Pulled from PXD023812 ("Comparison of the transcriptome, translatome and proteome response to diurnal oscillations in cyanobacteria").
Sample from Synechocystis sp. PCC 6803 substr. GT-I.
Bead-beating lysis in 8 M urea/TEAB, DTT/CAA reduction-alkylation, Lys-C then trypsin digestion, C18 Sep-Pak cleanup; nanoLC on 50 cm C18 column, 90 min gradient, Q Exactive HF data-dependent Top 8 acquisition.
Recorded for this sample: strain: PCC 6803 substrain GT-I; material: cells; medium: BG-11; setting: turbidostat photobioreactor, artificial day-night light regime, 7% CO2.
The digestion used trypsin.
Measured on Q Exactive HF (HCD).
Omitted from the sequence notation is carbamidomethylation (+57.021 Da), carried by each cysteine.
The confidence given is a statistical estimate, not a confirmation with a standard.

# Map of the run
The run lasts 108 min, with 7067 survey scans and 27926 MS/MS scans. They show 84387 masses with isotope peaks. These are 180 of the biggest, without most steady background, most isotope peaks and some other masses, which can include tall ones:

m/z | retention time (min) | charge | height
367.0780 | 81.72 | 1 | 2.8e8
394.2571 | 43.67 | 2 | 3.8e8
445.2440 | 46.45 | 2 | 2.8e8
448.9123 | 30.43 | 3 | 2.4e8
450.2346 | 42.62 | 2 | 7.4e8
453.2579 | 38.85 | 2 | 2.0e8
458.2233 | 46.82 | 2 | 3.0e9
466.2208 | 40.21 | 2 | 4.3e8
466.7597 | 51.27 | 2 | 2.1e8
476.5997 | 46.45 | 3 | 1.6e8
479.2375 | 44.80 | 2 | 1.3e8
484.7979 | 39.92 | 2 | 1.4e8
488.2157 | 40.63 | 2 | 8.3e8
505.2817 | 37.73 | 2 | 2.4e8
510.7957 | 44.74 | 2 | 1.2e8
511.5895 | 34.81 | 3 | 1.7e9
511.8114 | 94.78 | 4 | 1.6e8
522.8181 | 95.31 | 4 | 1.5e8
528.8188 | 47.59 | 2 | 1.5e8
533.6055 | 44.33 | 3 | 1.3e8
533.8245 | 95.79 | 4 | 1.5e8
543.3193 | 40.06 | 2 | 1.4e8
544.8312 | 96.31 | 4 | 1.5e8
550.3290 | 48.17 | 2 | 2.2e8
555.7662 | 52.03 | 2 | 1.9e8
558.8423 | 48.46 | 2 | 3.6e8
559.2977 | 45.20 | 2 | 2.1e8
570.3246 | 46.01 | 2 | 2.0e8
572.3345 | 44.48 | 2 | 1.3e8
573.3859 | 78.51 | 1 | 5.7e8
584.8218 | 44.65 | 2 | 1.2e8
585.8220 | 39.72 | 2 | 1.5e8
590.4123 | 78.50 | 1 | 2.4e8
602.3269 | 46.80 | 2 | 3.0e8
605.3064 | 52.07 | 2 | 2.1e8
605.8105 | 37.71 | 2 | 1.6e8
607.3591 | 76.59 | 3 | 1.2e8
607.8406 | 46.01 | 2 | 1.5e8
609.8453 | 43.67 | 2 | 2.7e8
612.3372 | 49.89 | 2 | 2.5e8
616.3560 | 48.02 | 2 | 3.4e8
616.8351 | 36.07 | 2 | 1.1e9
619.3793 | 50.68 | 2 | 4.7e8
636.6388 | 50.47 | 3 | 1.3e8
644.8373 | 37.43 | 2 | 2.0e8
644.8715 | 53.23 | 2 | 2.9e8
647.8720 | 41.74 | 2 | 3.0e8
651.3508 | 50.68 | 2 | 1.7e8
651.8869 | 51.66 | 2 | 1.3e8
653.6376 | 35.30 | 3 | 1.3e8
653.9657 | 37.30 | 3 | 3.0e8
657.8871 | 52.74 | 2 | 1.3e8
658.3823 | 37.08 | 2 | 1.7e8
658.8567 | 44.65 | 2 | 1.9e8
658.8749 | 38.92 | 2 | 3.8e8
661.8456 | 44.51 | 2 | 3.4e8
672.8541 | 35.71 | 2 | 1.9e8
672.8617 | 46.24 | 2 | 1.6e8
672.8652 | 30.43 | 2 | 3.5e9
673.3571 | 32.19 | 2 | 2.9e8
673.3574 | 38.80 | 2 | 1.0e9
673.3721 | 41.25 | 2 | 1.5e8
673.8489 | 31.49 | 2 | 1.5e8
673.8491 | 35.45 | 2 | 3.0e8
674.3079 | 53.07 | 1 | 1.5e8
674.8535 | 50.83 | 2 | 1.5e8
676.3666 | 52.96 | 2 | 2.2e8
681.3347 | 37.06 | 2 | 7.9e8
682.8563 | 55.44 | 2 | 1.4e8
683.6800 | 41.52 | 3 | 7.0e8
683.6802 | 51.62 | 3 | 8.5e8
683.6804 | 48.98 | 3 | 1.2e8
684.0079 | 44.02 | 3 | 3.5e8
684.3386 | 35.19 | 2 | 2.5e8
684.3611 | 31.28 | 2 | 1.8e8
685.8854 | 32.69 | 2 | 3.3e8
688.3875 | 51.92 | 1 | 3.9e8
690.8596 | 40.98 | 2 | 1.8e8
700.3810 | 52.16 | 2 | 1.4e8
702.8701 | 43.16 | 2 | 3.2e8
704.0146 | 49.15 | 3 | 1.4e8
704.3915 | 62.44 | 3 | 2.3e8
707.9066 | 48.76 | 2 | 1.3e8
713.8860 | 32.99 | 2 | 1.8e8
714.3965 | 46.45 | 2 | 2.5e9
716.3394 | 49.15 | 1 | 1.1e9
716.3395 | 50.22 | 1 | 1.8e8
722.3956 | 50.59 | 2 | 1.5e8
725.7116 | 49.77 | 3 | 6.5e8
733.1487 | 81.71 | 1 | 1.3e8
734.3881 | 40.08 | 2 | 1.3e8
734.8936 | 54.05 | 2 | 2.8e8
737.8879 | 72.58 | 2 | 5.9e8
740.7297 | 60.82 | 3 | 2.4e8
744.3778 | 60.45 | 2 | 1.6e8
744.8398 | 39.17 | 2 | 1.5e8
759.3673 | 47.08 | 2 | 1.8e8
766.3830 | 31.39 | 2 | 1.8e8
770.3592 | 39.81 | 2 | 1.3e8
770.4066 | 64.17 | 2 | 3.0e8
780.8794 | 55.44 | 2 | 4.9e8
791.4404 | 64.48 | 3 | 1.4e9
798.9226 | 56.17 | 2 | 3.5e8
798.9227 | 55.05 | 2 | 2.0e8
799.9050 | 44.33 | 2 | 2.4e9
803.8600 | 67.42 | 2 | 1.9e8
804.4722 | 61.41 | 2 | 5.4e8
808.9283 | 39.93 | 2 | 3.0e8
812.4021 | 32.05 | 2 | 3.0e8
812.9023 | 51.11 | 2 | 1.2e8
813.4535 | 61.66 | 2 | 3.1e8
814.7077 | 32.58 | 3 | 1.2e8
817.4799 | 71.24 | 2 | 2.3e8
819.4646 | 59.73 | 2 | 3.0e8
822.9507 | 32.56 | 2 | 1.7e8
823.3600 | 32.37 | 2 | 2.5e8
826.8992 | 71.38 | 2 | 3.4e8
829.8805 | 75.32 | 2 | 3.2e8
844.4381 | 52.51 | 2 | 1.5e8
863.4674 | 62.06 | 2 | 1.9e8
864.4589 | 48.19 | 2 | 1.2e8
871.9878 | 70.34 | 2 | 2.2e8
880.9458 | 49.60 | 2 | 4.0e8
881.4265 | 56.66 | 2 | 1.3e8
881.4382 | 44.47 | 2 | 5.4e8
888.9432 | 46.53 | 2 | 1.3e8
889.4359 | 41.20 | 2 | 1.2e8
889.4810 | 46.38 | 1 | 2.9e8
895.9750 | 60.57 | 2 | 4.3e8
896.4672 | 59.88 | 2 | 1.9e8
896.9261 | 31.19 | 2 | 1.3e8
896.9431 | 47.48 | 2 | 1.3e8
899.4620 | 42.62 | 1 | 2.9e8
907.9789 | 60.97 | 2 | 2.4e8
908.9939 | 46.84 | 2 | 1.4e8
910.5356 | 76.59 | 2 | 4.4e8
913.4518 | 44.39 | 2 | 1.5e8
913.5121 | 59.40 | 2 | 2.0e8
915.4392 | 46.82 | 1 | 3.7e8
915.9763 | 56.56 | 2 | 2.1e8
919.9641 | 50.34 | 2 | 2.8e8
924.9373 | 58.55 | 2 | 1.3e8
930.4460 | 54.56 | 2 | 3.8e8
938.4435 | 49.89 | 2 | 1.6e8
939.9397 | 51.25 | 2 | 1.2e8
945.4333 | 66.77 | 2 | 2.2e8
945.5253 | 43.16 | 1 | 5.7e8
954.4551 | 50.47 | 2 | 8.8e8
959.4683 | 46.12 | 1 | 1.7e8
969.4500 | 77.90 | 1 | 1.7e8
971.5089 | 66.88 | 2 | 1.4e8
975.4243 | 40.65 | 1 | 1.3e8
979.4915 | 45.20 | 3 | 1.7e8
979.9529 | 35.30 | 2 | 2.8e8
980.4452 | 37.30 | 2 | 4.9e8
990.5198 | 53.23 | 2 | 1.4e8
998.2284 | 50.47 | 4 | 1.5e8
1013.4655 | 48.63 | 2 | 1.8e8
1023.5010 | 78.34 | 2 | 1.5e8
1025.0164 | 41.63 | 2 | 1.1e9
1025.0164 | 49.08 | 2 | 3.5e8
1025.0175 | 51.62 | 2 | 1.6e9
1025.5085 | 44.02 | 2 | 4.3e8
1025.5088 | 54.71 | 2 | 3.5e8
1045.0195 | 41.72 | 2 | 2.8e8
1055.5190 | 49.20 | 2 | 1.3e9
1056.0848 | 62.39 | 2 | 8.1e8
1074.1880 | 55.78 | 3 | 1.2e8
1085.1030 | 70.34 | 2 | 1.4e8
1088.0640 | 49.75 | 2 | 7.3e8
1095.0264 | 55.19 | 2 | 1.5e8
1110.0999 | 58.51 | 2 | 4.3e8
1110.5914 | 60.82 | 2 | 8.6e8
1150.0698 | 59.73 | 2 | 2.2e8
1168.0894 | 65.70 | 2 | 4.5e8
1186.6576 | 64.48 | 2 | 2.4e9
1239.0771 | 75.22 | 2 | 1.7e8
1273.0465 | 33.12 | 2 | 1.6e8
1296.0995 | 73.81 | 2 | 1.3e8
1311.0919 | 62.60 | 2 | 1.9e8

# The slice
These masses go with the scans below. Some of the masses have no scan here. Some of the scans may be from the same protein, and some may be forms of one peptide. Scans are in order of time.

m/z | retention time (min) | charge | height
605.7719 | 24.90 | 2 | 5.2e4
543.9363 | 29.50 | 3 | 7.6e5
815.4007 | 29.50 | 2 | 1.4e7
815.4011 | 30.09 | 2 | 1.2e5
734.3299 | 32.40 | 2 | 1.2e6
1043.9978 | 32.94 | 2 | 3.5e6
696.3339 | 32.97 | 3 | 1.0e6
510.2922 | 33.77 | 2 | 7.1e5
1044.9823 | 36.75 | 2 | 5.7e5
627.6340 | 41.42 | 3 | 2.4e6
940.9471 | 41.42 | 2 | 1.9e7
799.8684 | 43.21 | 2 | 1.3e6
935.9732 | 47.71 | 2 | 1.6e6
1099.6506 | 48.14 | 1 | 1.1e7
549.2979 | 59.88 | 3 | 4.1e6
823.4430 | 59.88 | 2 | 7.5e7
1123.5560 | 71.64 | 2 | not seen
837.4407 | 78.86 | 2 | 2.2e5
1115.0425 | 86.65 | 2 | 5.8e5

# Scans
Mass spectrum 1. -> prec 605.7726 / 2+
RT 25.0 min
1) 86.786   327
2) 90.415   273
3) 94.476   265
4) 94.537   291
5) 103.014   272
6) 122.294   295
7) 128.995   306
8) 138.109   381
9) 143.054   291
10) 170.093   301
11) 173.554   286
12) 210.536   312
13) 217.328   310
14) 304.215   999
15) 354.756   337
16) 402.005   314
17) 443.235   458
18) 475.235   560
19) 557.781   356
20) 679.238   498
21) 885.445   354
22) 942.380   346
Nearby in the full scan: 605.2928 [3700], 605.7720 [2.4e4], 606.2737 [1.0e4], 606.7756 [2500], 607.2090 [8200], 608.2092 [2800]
Interpreted peaks: -
Suggested sequence: not identified

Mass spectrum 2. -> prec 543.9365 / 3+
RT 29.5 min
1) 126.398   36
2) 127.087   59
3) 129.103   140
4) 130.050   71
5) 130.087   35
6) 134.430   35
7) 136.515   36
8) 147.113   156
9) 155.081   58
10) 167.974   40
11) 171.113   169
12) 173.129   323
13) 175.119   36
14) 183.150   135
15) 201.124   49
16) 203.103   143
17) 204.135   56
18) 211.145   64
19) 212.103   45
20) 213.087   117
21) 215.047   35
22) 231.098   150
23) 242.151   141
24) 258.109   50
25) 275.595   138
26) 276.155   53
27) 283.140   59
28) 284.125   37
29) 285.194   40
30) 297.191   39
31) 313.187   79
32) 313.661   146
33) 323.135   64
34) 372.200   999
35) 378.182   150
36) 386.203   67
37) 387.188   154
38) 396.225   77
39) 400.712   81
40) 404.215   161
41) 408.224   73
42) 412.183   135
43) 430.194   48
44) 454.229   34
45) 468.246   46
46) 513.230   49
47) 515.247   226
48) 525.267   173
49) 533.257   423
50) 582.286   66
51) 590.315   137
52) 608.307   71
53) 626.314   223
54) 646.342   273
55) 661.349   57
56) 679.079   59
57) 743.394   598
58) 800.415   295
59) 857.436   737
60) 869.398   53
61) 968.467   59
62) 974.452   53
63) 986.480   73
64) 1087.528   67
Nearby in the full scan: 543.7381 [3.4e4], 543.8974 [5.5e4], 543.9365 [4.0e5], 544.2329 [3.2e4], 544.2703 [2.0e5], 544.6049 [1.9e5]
Interpreted peaks: [(127.087, "GP-28 internal"), (129.103, "y1-18"), (130.087, "y1-17"), (147.113, "y1"), (155.081, "GP internal"), (171.113, "b2"), (183.150, "PL-28 internal"), (203.103, "TE-28 internal"), (211.145, "PL internal"), (212.103, "GGP internal"), (213.087, "TE-18 internal"), (231.098, "TE internal"), (242.151, "b3"), (258.109, "EQ internal"), (276.155, "y2"), (285.194, "a4"), (313.187, "b4"), (372.200, "y6^2"), (386.203, "y3-18"), (387.188, "y3-17"), (396.225, "b5-18"), (400.712, "y7^2"), (404.215, "y3"), (468.246, "PLEQ internal"), (515.247, "y4-18"), (525.267, "b6-18"), (533.257, "y4"), (626.314, "b7-18"), (646.342, "y5"), (743.394, "y6"), (800.415, "y7"), (857.436, "y8"), (869.398, "b10-18"), (968.467, "y9-18"), (986.480, "y9"), (1087.528, "y10")]
Suggested sequence: IGAATETEGGPLEQEK
How sure: 0.99
Source protein: Protein GrpE (grpE, Q59978)

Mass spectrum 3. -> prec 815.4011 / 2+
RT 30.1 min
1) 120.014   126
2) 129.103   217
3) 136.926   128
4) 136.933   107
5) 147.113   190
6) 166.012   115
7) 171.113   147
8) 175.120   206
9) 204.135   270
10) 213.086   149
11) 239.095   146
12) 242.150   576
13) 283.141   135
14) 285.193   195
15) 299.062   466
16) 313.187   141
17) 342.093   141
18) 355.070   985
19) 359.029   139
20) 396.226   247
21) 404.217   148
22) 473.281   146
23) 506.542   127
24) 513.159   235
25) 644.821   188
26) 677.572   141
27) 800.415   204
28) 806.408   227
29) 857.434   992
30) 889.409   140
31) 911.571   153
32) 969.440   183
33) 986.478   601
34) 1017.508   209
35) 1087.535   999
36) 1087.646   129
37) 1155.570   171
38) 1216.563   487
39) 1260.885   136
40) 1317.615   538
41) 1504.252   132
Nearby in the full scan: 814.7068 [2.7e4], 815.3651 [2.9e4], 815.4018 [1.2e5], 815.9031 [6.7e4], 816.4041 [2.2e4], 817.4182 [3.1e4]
The same neutral mass as scan 2, in a different charge state. Shared peaks include scan 2's b3, b4, y1, y3, y7, y8, y9 and y10.
Interpreted peaks: [(129.103, "y1-18"), (147.113, "y1"), (171.113, "b2"), (242.150, "b3"), (285.193, "a4"), (313.187, "b4"), (396.226, "b5-18"), (404.217, "y3"), (800.415, "y7"), (857.434, "y8"), (986.478, "y9"), (1087.535, "y10"), (1216.563, "y11"), (1317.615, "y12")]
Suggested sequence: IGAATETEGGPLEQEK
How sure: 0.99
Source protein: Protein GrpE (grpE, Q59978)

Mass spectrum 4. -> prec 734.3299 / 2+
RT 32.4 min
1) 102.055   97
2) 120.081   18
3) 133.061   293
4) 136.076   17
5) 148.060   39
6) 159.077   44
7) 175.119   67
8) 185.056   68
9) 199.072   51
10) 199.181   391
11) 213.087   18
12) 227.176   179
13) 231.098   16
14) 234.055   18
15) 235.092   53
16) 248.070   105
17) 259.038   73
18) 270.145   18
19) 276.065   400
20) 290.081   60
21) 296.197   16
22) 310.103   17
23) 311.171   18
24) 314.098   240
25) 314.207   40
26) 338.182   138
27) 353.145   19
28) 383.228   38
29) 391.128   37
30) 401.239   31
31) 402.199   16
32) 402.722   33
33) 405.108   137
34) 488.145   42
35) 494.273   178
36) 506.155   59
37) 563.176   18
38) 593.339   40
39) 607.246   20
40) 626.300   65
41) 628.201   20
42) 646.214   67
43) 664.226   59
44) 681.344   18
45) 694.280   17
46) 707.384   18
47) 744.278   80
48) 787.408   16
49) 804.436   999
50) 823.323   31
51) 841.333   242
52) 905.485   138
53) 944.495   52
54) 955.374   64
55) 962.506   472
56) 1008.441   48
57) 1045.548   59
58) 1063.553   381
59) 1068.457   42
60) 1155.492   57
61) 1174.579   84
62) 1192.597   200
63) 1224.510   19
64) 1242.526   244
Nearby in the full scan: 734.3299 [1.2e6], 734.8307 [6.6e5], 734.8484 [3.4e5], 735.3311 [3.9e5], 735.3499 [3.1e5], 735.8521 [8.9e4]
Interpreted peaks: [(102.055, "immonium E"), (136.076, "immonium Y"), (159.077, "TG internal"), (175.119, "y1"), (213.087, "ET-18 internal"), (231.098, "ET internal"), (248.070, "a2"), (276.065, "b2"), (290.081, "CE internal"), (311.171, "PNV internal"), (338.182, "y2"), (391.128, "CET internal"), (402.722, "y7^2"), (405.108, "b3"), (488.145, "b4-18"), (494.273, "y4"), (506.155, "b4"), (563.176, "b5"), (593.339, "y5"), (646.214, "b6-18"), (664.226, "b6"), (707.384, "y6"), (787.408, "y7-17"), (804.436, "y7"), (905.485, "y8"), (944.495, "y9-18"), (962.506, "y9"), (1045.548, "y10-18"), (1063.553, "y10"), (1174.579, "y11-18"), (1192.597, "y11")]
Suggested sequence: DCETGTPNVGVYR
How sure: 0.99
Source protein: Uncharacterized protein sll0936 (sll0936, P72861)

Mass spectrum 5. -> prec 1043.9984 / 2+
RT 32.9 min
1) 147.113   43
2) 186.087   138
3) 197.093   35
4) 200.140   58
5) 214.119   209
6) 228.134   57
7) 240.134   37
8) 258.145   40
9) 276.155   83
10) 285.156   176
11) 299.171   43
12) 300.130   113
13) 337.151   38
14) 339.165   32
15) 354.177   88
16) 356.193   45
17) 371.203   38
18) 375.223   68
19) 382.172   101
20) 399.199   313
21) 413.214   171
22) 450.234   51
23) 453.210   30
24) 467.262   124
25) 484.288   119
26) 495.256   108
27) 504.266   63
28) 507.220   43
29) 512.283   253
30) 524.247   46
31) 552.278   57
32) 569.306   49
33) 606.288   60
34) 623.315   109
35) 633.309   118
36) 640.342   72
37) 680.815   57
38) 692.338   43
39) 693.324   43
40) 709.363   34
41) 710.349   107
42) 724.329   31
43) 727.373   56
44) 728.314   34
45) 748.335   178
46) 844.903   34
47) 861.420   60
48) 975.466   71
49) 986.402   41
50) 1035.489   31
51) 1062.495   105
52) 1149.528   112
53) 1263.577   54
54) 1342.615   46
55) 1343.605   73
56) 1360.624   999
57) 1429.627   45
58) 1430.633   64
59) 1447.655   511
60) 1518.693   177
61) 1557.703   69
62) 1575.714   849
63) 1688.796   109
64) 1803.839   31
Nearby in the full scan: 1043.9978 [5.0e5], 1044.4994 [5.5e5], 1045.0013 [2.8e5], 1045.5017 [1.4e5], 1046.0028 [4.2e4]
Interpreted peaks: [(147.113, "y1"), (186.087, "NA internal"), (197.093, "b2-17"), (200.140, "NI-28 internal"), (214.119, "b2"), (228.134, "NI internal"), (258.145, "y2-18"), (276.155, "y2"), (285.156, "b3"), (299.171, "ANI internal"), (300.130, "NAN internal"), (356.193, "ANIG internal"), (371.203, "a4"), (375.223, "y3"), (382.172, "b4-17"), (399.199, "b4"), (413.214, "NANI internal"), (484.288, "a5"), (495.256, "b5-17"), (504.266, "y4"), (512.283, "b5"), (552.278, "b6-17"), (569.306, "b6"), (623.315, "b7-17"), (633.309, "y5"), (640.342, "b7"), (680.815, "y12^2"), (709.363, "b8-18"), (710.349, "b8-17"), (724.329, "y13^2"), (727.373, "b8"), (748.335, "y6"), (844.903, "y16^2"), (861.420, "y7"), (975.466, "y8"), (1035.489, "parent-17^2"), (1062.495, "y9"), (1149.528, "y10"), (1263.577, "y11"), (1342.615, "y12-18"), (1343.605, "y12-17"), (1360.624, "y12"), (1430.633, "y13-17"), (1447.655, "y13"), (1518.693, "y14"), (1557.703, "y15-18"), (1575.714, "y15"), (1688.796, "y16")]
Suggested sequence: VNANIGASPNSSNIDEEVEK
How sure: 0.99
Source protein: Phosphomethylpyrimidine synthase (thiC, Q55894)

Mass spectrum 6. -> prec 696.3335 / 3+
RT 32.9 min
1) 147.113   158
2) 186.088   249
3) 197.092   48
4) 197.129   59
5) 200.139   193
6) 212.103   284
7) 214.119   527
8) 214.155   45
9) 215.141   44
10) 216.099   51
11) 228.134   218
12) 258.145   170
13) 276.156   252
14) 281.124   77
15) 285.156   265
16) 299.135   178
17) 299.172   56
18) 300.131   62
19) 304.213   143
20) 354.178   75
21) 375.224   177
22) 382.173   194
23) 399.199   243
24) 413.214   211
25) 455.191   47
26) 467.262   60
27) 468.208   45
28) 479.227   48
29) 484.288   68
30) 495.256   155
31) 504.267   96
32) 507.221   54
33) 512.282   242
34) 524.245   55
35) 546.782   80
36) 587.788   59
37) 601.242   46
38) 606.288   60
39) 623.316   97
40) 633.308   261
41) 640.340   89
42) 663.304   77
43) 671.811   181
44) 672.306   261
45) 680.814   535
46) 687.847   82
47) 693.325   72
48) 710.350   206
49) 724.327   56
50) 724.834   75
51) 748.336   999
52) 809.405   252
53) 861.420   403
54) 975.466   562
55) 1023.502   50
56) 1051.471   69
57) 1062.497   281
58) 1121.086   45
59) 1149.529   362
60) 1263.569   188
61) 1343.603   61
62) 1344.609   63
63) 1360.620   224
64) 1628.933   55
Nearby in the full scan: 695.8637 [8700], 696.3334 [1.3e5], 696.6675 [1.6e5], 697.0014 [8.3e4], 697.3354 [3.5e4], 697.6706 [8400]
The same neutral mass as scan 5, in a different charge state and at about the same time. Recurring here: scan 5's y7, y8, y9, y10, y11, y12, y12^2 and y13^2.
Interpreted peaks: [(147.113, "y1"), (186.088, "NA internal"), (197.092, "b2-17"), (200.139, "NI-28 internal"), (212.103, "PN internal"), (214.119, "b2"), (216.099, "GAS internal"), (228.134, "NI internal"), (258.145, "y2-18"), (276.156, "y2"), (281.124, "SPN-18 internal"), (285.156, "b3"), (299.135, "SPN internal"), (299.172, "ANI internal"), (300.131, "NAN internal"), (375.224, "y3"), (382.173, "b4-17"), (399.199, "b4"), (413.214, "NANI internal"), (479.227, "y8-18^2"), (484.288, "a5"), (495.256, "b5-17"), (504.267, "y4"), (512.282, "b5"), (623.316, "b7-17"), (633.308, "y5"), (640.340, "b7"), (671.811, "y12-18^2"), (672.306, "y12-17^2"), (680.814, "y12^2"), (710.350, "b8-17"), (724.327, "y13^2"), (724.834, "y13^2 M+1"), (748.336, "y6"), (861.420, "y7"), (975.466, "y8"), (1062.497, "y9"), (1149.529, "y10"), (1263.569, "y11"), (1343.603, "y12-17"), (1344.609, "y12-17 M+1"), (1360.620, "y12")]
Suggested sequence: VNANIGASPNSSNIDEEVEK
How sure: 0.99
Source protein: Phosphomethylpyrimidine synthase (thiC, Q55894)

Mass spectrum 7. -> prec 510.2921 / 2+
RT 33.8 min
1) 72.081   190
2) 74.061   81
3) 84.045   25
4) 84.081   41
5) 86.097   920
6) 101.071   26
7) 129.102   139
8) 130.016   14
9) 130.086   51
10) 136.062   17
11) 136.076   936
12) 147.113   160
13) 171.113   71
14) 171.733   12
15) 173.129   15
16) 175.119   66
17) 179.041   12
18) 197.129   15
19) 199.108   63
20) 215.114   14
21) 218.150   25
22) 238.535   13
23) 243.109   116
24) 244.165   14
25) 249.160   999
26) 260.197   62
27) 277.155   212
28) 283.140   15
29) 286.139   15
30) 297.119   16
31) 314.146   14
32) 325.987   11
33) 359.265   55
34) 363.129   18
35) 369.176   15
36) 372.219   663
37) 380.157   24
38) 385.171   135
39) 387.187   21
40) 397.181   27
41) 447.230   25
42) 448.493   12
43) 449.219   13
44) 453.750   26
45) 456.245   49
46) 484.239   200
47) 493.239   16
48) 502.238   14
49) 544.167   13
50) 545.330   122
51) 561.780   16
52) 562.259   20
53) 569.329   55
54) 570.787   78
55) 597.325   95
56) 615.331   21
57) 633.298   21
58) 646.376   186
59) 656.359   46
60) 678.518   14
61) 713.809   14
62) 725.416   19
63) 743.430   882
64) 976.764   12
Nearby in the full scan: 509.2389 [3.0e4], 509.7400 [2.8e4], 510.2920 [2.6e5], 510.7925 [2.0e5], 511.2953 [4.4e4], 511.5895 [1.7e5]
Interpreted peaks: [(72.081, "immonium V"), (74.061, "immonium T"), (84.045, "immonium E-18"), (84.081, "immonium K-17"), (86.097, "immonium L/I"), (129.102, "y1-18"), (130.086, "y1-17"), (136.076, "immonium Y"), (147.113, "y1"), (171.113, "PT-28 internal"), (199.108, "PT internal"), (249.160, "a2"), (260.197, "y2"), (277.155, "b2"), (286.139, "GEV internal"), (359.265, "y3"), (372.219, "y7^2"), (385.171, "PTGE internal"), (387.187, "TGEV internal"), (453.750, "y8^2"), (484.239, "PTGEV internal"), (545.330, "y5"), (597.325, "PTGEVL internal"), (646.376, "y6"), (725.416, "y7-18"), (743.430, "y7")]
Suggested sequence: IYPTGEVLK
How sure: 0.99
Source protein: ABC transporter (slr0864, P73758)

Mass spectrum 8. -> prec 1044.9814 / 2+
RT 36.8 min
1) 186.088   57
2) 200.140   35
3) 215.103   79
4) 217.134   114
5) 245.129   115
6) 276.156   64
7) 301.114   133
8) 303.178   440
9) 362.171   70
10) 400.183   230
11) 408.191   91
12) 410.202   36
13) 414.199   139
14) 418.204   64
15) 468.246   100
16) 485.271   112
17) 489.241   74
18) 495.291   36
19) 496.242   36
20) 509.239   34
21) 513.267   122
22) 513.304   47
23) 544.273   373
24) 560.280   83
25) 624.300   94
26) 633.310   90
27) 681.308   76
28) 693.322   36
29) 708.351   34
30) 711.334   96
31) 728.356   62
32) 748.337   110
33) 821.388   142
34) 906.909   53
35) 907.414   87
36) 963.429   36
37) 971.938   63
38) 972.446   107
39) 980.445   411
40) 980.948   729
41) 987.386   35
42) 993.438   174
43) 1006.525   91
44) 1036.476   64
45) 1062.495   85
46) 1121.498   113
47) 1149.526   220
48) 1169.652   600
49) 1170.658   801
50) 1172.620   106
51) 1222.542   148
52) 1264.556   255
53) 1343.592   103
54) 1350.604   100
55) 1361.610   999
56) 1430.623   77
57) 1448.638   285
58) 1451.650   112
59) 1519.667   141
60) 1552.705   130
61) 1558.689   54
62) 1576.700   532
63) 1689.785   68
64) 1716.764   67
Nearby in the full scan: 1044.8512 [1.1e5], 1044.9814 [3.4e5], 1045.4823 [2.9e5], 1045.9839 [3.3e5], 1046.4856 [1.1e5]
Compared with scan 5, the neutral mass is about 1.97 Da heavier. The peaks in common include that scan's y2, y5, y6, y9 and y10.
Interpreted peaks: [(215.103, "b2"), (276.156, "y2"), (301.114, "N(deam)AN internal"), (400.183, "b4"), (414.199, "N(deam)ANI internal"), (485.271, "a5"), (496.242, "b5-17"), (513.267, "b5"), (624.300, "b7-17"), (633.310, "y5"), (681.308, "y12^2"), (711.334, "b8-17"), (728.356, "b8"), (748.337, "y6"), (1036.476, "parent-17^2"), (1062.495, "y9"), (1149.526, "y10"), (1264.556, "y11"), (1343.592, "y12-18"), (1361.610, "y12"), (1430.623, "y13-18"), (1448.638, "y13"), (1519.667, "y14"), (1558.689, "y15-18"), (1576.700, "y15"), (1689.785, "y16")]
Suggested sequence: VN(deam)ANIGASPN(deam)SSNIDEEVEK
How sure: 0.98
Source protein: Phosphomethylpyrimidine synthase (thiC, Q55894)

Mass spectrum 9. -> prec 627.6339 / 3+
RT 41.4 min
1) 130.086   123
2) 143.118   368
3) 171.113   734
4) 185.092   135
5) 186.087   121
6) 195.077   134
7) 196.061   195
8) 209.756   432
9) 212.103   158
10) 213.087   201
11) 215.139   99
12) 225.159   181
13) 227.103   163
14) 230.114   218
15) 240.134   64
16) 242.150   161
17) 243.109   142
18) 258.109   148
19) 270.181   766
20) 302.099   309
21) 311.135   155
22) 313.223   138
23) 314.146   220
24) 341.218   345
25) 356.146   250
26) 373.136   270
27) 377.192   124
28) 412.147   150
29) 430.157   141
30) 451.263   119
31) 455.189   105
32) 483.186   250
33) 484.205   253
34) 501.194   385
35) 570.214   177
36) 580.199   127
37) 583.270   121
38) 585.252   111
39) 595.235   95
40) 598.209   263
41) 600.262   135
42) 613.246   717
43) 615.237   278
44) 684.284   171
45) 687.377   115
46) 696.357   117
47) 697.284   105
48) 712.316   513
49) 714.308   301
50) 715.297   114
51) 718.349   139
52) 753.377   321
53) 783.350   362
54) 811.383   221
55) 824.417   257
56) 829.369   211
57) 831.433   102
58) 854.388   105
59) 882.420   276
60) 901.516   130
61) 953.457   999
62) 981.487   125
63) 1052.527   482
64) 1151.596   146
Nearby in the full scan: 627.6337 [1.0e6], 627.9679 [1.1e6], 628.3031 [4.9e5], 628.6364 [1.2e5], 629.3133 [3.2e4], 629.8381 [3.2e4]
Interpreted peaks: [(143.118, "a2"), (171.113, "b2"), (212.103, "y2-18"), (213.087, "y2-17"), (230.114, "y2"), (242.150, "AVA internal"), (243.109, "GAN internal"), (258.109, "EGA internal"), (270.181, "b3"), (302.099, "N(deam)GE internal"), (313.223, "a4"), (314.146, "AGAN internal"), (341.218, "b4"), (356.146, "PEE internal"), (373.136, "N(deam)GEA internal"), (484.205, "PEEGA internal"), (613.246, "PEEGAE internal"), (696.357, "b7"), (753.377, "b8"), (824.417, "b9"), (829.369, "y9"), (953.457, "b10"), (1052.527, "b11"), (1151.596, "b12")]
Suggested sequence: VAVAPEEGAEVVN(deam)GEAGANP
How sure: 0.85
Source protein: Protein GrpE (grpE, Q59978)

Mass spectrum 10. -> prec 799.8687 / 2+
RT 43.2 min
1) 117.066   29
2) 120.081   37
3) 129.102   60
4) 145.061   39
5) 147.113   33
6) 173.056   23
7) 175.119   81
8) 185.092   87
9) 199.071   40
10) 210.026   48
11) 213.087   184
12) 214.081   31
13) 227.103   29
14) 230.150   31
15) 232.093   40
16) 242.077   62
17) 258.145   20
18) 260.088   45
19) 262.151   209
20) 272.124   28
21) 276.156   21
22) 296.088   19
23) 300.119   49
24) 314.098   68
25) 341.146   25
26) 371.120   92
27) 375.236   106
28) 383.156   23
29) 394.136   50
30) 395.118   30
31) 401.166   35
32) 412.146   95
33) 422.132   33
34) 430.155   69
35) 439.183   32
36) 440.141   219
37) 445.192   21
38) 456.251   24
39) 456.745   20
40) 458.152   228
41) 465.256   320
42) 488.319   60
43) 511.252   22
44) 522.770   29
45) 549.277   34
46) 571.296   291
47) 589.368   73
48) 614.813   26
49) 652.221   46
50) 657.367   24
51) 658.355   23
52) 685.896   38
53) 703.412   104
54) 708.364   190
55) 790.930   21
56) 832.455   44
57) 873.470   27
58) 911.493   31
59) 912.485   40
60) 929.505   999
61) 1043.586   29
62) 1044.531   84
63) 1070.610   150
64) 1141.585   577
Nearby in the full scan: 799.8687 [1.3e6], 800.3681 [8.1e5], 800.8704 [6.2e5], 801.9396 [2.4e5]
Interpreted peaks: [(117.066, "GS-28 internal"), (145.061, "GS internal"), (173.056, "DG internal"), (175.119, "y1"), (185.092, "SP internal"), (199.071, "b2"), (213.087, "PD internal"), (227.103, "PE internal"), (242.077, "SDG-18 internal"), (260.088, "SDG internal"), (262.151, "y2"), (296.088, "b3-18"), (300.119, "SPD internal"), (314.098, "b3"), (341.146, "PEN internal"), (371.120, "b4"), (375.236, "y3"), (430.155, "a5"), (439.183, "PDPE internal"), (440.141, "b5-18"), (456.251, "y8-18^2"), (456.745, "y8-17^2"), (458.152, "b5"), (465.256, "y8^2"), (488.319, "y4"), (522.770, "y9^2"), (571.296, "y10^2"), (589.368, "y5"), (614.813, "y11^2"), (652.221, "b7-18"), (703.412, "y6"), (832.455, "y7"), (911.493, "y8-18"), (912.485, "y8-17"), (929.505, "y8"), (1044.531, "y9"), (1141.585, "y10")]
Suggested sequence: (pyro)-QSDGSPDPENTLISR
How sure: 0.99
Source protein: Sll1532 protein (sll1532, P74351)

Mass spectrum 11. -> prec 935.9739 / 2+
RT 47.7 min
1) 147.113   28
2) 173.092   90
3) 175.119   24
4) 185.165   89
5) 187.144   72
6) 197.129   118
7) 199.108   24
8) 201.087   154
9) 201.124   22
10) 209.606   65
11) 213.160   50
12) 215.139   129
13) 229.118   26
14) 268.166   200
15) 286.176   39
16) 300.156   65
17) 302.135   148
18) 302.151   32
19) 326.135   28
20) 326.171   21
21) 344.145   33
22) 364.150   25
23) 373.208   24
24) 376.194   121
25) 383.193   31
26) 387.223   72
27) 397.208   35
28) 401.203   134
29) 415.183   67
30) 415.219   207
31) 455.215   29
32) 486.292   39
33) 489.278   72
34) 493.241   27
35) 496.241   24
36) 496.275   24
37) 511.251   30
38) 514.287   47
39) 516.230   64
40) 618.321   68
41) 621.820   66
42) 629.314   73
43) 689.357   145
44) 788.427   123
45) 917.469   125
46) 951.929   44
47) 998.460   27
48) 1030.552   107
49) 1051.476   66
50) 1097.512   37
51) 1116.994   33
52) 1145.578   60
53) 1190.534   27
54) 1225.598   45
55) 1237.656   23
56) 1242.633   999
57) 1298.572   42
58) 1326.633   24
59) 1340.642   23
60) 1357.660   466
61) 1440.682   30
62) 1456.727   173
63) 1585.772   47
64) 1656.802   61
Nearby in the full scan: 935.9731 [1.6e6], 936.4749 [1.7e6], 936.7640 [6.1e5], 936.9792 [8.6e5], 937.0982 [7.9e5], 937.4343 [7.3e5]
Interpreted peaks: [(173.092, "TA internal"), (175.119, "y1"), (187.144, "a2"), (197.129, "b2-18"), (201.087, "AE internal"), (201.124, "IS internal"), (215.139, "b2"), (229.118, "EV internal"), (268.166, "b3-18"), (286.176, "b3"), (300.156, "AEV internal"), (302.135, "TAE internal"), (326.135, "EVD-18 internal"), (326.171, "PDL internal"), (344.145, "EVD internal"), (376.194, "y3"), (387.223, "a4"), (397.208, "b4-18"), (401.203, "TAEV internal"), (415.183, "AEVD internal"), (415.219, "b4"), (455.215, "PDLE internal"), (486.292, "a5"), (489.278, "y4"), (496.275, "b5-18"), (514.287, "b5"), (618.321, "y5"), (621.820, "y11^2"), (629.314, "b6"), (689.357, "y6"), (788.427, "y7"), (917.469, "y8"), (1030.552, "y9"), (1145.578, "y10"), (1225.598, "y11-17"), (1242.633, "y11"), (1340.642, "y12-17"), (1357.660, "y12"), (1456.727, "y13"), (1585.772, "y14"), (1656.802, "y15")]
Suggested sequence: ITAEVDPDLEVAEISNR
How sure: 0.99
Source protein: Uncharacterized protein sll0936 (sll0936, P72861)

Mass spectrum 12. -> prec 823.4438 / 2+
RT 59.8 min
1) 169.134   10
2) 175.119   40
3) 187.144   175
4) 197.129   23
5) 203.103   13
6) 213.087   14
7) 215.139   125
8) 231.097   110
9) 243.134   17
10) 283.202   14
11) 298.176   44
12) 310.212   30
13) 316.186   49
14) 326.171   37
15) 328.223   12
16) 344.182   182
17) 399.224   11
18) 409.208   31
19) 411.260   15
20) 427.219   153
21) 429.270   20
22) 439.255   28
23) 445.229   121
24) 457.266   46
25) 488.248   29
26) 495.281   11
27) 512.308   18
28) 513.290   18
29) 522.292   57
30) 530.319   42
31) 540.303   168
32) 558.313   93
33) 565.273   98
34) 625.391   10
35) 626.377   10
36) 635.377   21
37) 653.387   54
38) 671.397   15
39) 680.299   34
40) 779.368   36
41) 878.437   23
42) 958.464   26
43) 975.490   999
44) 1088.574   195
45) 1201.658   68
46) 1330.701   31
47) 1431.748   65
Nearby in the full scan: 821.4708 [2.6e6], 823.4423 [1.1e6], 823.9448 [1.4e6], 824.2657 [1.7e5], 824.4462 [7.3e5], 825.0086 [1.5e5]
Interpreted peaks: [(175.119, "y1"), (187.144, "a2"), (197.129, "b2-18"), (203.103, "TE-28 internal"), (213.087, "TE-18 internal"), (215.139, "b2"), (231.097, "TE internal"), (243.134, "EL internal"), (298.176, "b3-18"), (310.212, "LPV internal"), (316.186, "b3"), (326.171, "ITE-18 internal"), (344.182, "ITE internal"), (427.219, "b4-18"), (445.229, "b4"), (457.266, "ITEL internal"), (488.248, "y8^2"), (530.319, "a5"), (540.303, "b5-18"), (558.313, "b5"), (565.273, "y4"), (653.387, "b6-18"), (671.397, "b6"), (680.299, "y5"), (779.368, "y6"), (878.437, "y7"), (958.464, "y8-17"), (975.490, "y8"), (1088.574, "y9"), (1201.658, "y10"), (1330.701, "y11"), (1431.748, "y12")]
Suggested sequence: TITELLPVVDNFER
How sure: 0.99
Source protein: Protein GrpE (grpE, Q59978)

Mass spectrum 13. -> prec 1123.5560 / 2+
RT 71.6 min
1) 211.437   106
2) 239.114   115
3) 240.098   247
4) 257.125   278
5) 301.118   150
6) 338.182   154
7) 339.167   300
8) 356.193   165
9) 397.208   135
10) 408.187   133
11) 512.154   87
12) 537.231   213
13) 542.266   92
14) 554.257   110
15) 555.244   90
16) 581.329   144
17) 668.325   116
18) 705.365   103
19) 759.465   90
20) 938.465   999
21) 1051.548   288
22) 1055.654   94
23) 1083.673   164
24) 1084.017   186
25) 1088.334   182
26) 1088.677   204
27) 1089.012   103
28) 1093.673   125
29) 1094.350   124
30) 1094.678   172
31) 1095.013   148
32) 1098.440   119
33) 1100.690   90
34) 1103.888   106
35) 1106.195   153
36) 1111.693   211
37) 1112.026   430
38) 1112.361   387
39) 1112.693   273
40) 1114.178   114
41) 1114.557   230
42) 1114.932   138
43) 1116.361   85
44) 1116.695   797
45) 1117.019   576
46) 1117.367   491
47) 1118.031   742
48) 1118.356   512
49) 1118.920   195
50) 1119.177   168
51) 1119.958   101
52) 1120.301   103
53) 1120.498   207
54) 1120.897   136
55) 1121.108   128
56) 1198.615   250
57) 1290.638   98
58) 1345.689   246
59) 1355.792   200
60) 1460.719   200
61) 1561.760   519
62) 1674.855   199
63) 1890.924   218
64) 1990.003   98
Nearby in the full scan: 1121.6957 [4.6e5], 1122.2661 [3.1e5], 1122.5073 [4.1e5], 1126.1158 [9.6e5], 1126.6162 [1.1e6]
Interpreted peaks: [(239.114, "b2-18"), (240.098, "b2-17"), (257.125, "b2"), (338.182, "b3-18"), (339.167, "b3-17"), (356.193, "b3"), (397.208, "y3"), (542.266, "PMEAL internal"), (554.257, "b5-18"), (555.244, "b5-17"), (581.329, "y5"), (668.325, "b6-17"), (938.465, "y8"), (1051.548, "y9"), (1114.557, "parent-18^2"), (1198.615, "y10"), (1290.638, "b11-18"), (1345.689, "y11"), (1460.719, "y12"), (1561.760, "y13"), (1674.855, "y14"), (1890.924, "y16"), (1990.003, "y17")]
Suggested sequence: QQVSEITDFFLPMEALSYK
How sure: 0.99
Source protein: Uncharacterized protein sll0936 (sll0936, P72861)

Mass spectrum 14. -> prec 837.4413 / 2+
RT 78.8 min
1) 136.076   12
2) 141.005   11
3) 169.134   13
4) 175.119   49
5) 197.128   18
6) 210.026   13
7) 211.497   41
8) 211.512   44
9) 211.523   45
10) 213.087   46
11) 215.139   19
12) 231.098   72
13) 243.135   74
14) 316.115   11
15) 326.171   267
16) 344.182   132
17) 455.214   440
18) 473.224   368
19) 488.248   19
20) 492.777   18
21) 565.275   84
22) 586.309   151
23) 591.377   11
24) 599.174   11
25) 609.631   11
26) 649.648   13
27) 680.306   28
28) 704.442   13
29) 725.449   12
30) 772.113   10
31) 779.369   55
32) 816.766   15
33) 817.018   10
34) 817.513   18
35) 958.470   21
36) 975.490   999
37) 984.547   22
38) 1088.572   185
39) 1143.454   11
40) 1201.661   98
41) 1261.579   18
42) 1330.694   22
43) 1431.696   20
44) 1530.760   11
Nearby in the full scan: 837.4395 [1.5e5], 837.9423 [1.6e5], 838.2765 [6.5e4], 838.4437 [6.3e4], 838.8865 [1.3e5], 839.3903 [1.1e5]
Relative to scan 12, this peptide measures about 27.99 Da heavier. The peaks in common include scan 12's y4, y5, y6, y8, y8^2, y9, y10 and y11. Moved by the same mass: that scan's b2 to 243.135, b3 to 344.182, b4 to 473.224, b5 to 586.309.
Interpreted peaks: [(169.134, "PV-28 internal"), (175.119, "y1"), (197.128, "PV internal"), (213.087, "TE-18 internal"), (215.139, "a2"), (231.098, "TE internal"), (243.135, "b2"), (326.171, "b3-18"), (344.182, "b3"), (455.214, "b4-18"), (473.224, "b4"), (488.248, "y8^2"), (565.275, "y4"), (586.309, "b5"), (680.306, "y5"), (779.369, "y6"), (958.470, "y8-17"), (975.490, "y8"), (1088.572, "y9"), (1201.661, "y10"), (1330.694, "y11")]
Suggested sequence: (fo)-TITELLPVVDNFER
How sure: 0.80
Other contenders: TIT(fo)ELLPVVDNFER, probability 0.05
The doubt is over which residue is modified.
Source protein: Protein GrpE (grpE, Q59978)

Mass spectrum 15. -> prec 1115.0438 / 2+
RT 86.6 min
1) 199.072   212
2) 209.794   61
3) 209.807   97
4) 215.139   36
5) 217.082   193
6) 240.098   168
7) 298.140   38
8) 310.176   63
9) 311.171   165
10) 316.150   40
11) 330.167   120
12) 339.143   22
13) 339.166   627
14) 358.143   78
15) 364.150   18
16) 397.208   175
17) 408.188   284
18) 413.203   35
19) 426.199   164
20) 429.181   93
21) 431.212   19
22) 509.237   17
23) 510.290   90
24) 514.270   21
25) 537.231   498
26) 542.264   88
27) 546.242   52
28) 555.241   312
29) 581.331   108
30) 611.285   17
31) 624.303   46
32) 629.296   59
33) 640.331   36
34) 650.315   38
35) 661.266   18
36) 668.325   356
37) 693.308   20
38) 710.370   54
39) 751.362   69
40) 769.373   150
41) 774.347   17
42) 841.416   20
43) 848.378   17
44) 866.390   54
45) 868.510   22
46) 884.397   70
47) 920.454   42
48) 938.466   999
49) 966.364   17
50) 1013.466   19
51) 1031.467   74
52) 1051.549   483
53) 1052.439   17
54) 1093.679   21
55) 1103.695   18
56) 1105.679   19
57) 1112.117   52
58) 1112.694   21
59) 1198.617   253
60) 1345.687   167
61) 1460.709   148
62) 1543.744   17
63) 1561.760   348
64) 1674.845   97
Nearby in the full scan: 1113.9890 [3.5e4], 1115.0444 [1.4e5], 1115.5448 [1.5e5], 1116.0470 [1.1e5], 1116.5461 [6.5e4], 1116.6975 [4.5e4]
Against scan 13, this peptide measures about 17.02 Da lighter. Shared peaks include that scan's y5, y8, y9, y10, y11, y12, y13 and y14. Shifted by that mass: scan 13's b2 to 240.098, b3 to 339.166.
Interpreted peaks: [(199.072, "SE-18 internal"), (215.139, "IT internal"), (217.082, "SE internal"), (240.098, "b2"), (298.140, "VSE-18 internal"), (310.176, "y2"), (311.171, "a3"), (316.150, "VSE internal"), (330.167, "SEI internal"), (339.166, "b3"), (358.143, "PME internal"), (364.150, "TDF internal"), (397.208, "y3"), (408.188, "b4-18"), (426.199, "b4"), (429.181, "PMEA internal"), (431.212, "SEIT internal"), (510.290, "y4"), (537.231, "b5-18"), (542.264, "PMEAL internal"), (555.241, "b5"), (581.331, "y5"), (629.296, "PMEALS internal"), (640.331, "a6"), (650.315, "b6-18"), (668.325, "b6"), (710.370, "y6"), (751.362, "b7-18"), (769.373, "b7"), (841.416, "y7"), (866.390, "b8-18"), (884.397, "b8"), (920.454, "y8-18"), (938.466, "y8"), (1013.466, "b9-18"), (1031.467, "b9"), (1051.549, "y9"), (1198.617, "y10"), (1345.687, "y11"), (1460.709, "y12"), (1543.744, "y13-18"), (1561.760, "y13"), (1674.845, "y14")]
Suggested sequence: (pyro)-QQVSEITDFFLPMEALSYK
How sure: 0.99
Source protein: Uncharacterized protein sll0936 (sll0936, P72861)

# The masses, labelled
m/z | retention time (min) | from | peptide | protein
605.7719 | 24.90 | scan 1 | unknown | -
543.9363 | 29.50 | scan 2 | IGAATETEGGPLEQEK | grpE
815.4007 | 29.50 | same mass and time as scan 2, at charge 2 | IGAATETEGGPLEQEK | grpE
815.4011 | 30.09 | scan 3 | IGAATETEGGPLEQEK | grpE
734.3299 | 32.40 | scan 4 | DCETGTPNVGVYR | sll0936
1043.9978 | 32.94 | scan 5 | VNANIGASPNSSNIDEEVEK | thiC
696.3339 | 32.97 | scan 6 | VNANIGASPNSSNIDEEVEK | thiC
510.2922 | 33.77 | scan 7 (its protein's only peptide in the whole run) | IYPTGEVLK | ABC transporter (P73758) (rests on one peptide)
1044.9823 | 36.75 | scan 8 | VN(deam)ANIGASPN(deam)SSNIDEEVEK | thiC
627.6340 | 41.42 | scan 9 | VAVAPEEGAEVVN(deam)GEAGANP | grpE
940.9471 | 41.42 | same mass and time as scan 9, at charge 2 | VAVAPEEGAEVVN(deam)GEAGANP | grpE
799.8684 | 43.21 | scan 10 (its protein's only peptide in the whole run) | (pyro)-QSDGSPDPENTLISR | Sll1532 protein (P74351) (rests on one peptide)
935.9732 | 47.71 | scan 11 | ITAEVDPDLEVAEISNR | sll0936
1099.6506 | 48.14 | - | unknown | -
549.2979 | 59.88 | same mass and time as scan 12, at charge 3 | TITELLPVVDNFER | grpE
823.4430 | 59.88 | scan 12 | TITELLPVVDNFER | grpE
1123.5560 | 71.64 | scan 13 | QQVSEITDFFLPMEALSYK | sll0936
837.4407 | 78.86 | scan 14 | (fo)-TITELLPVVDNFER (site uncertain) | grpE
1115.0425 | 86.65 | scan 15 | (pyro)-QQVSEITDFFLPMEALSYK | sll0936

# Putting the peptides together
- Scans 2, 3, 9, 12 and 14: 3 peptides of Protein GrpE (grpE, Q59978). These scans cover residues 51-66, 129-142 and 230-249 of its 249 residues.
- Scans 4, 11, 13 and 15: 3 peptides of Uncharacterized protein sll0936 (sll0936, P72861). These scans cover residues 21-37, 164-176 and 340-358 of its 501 residues.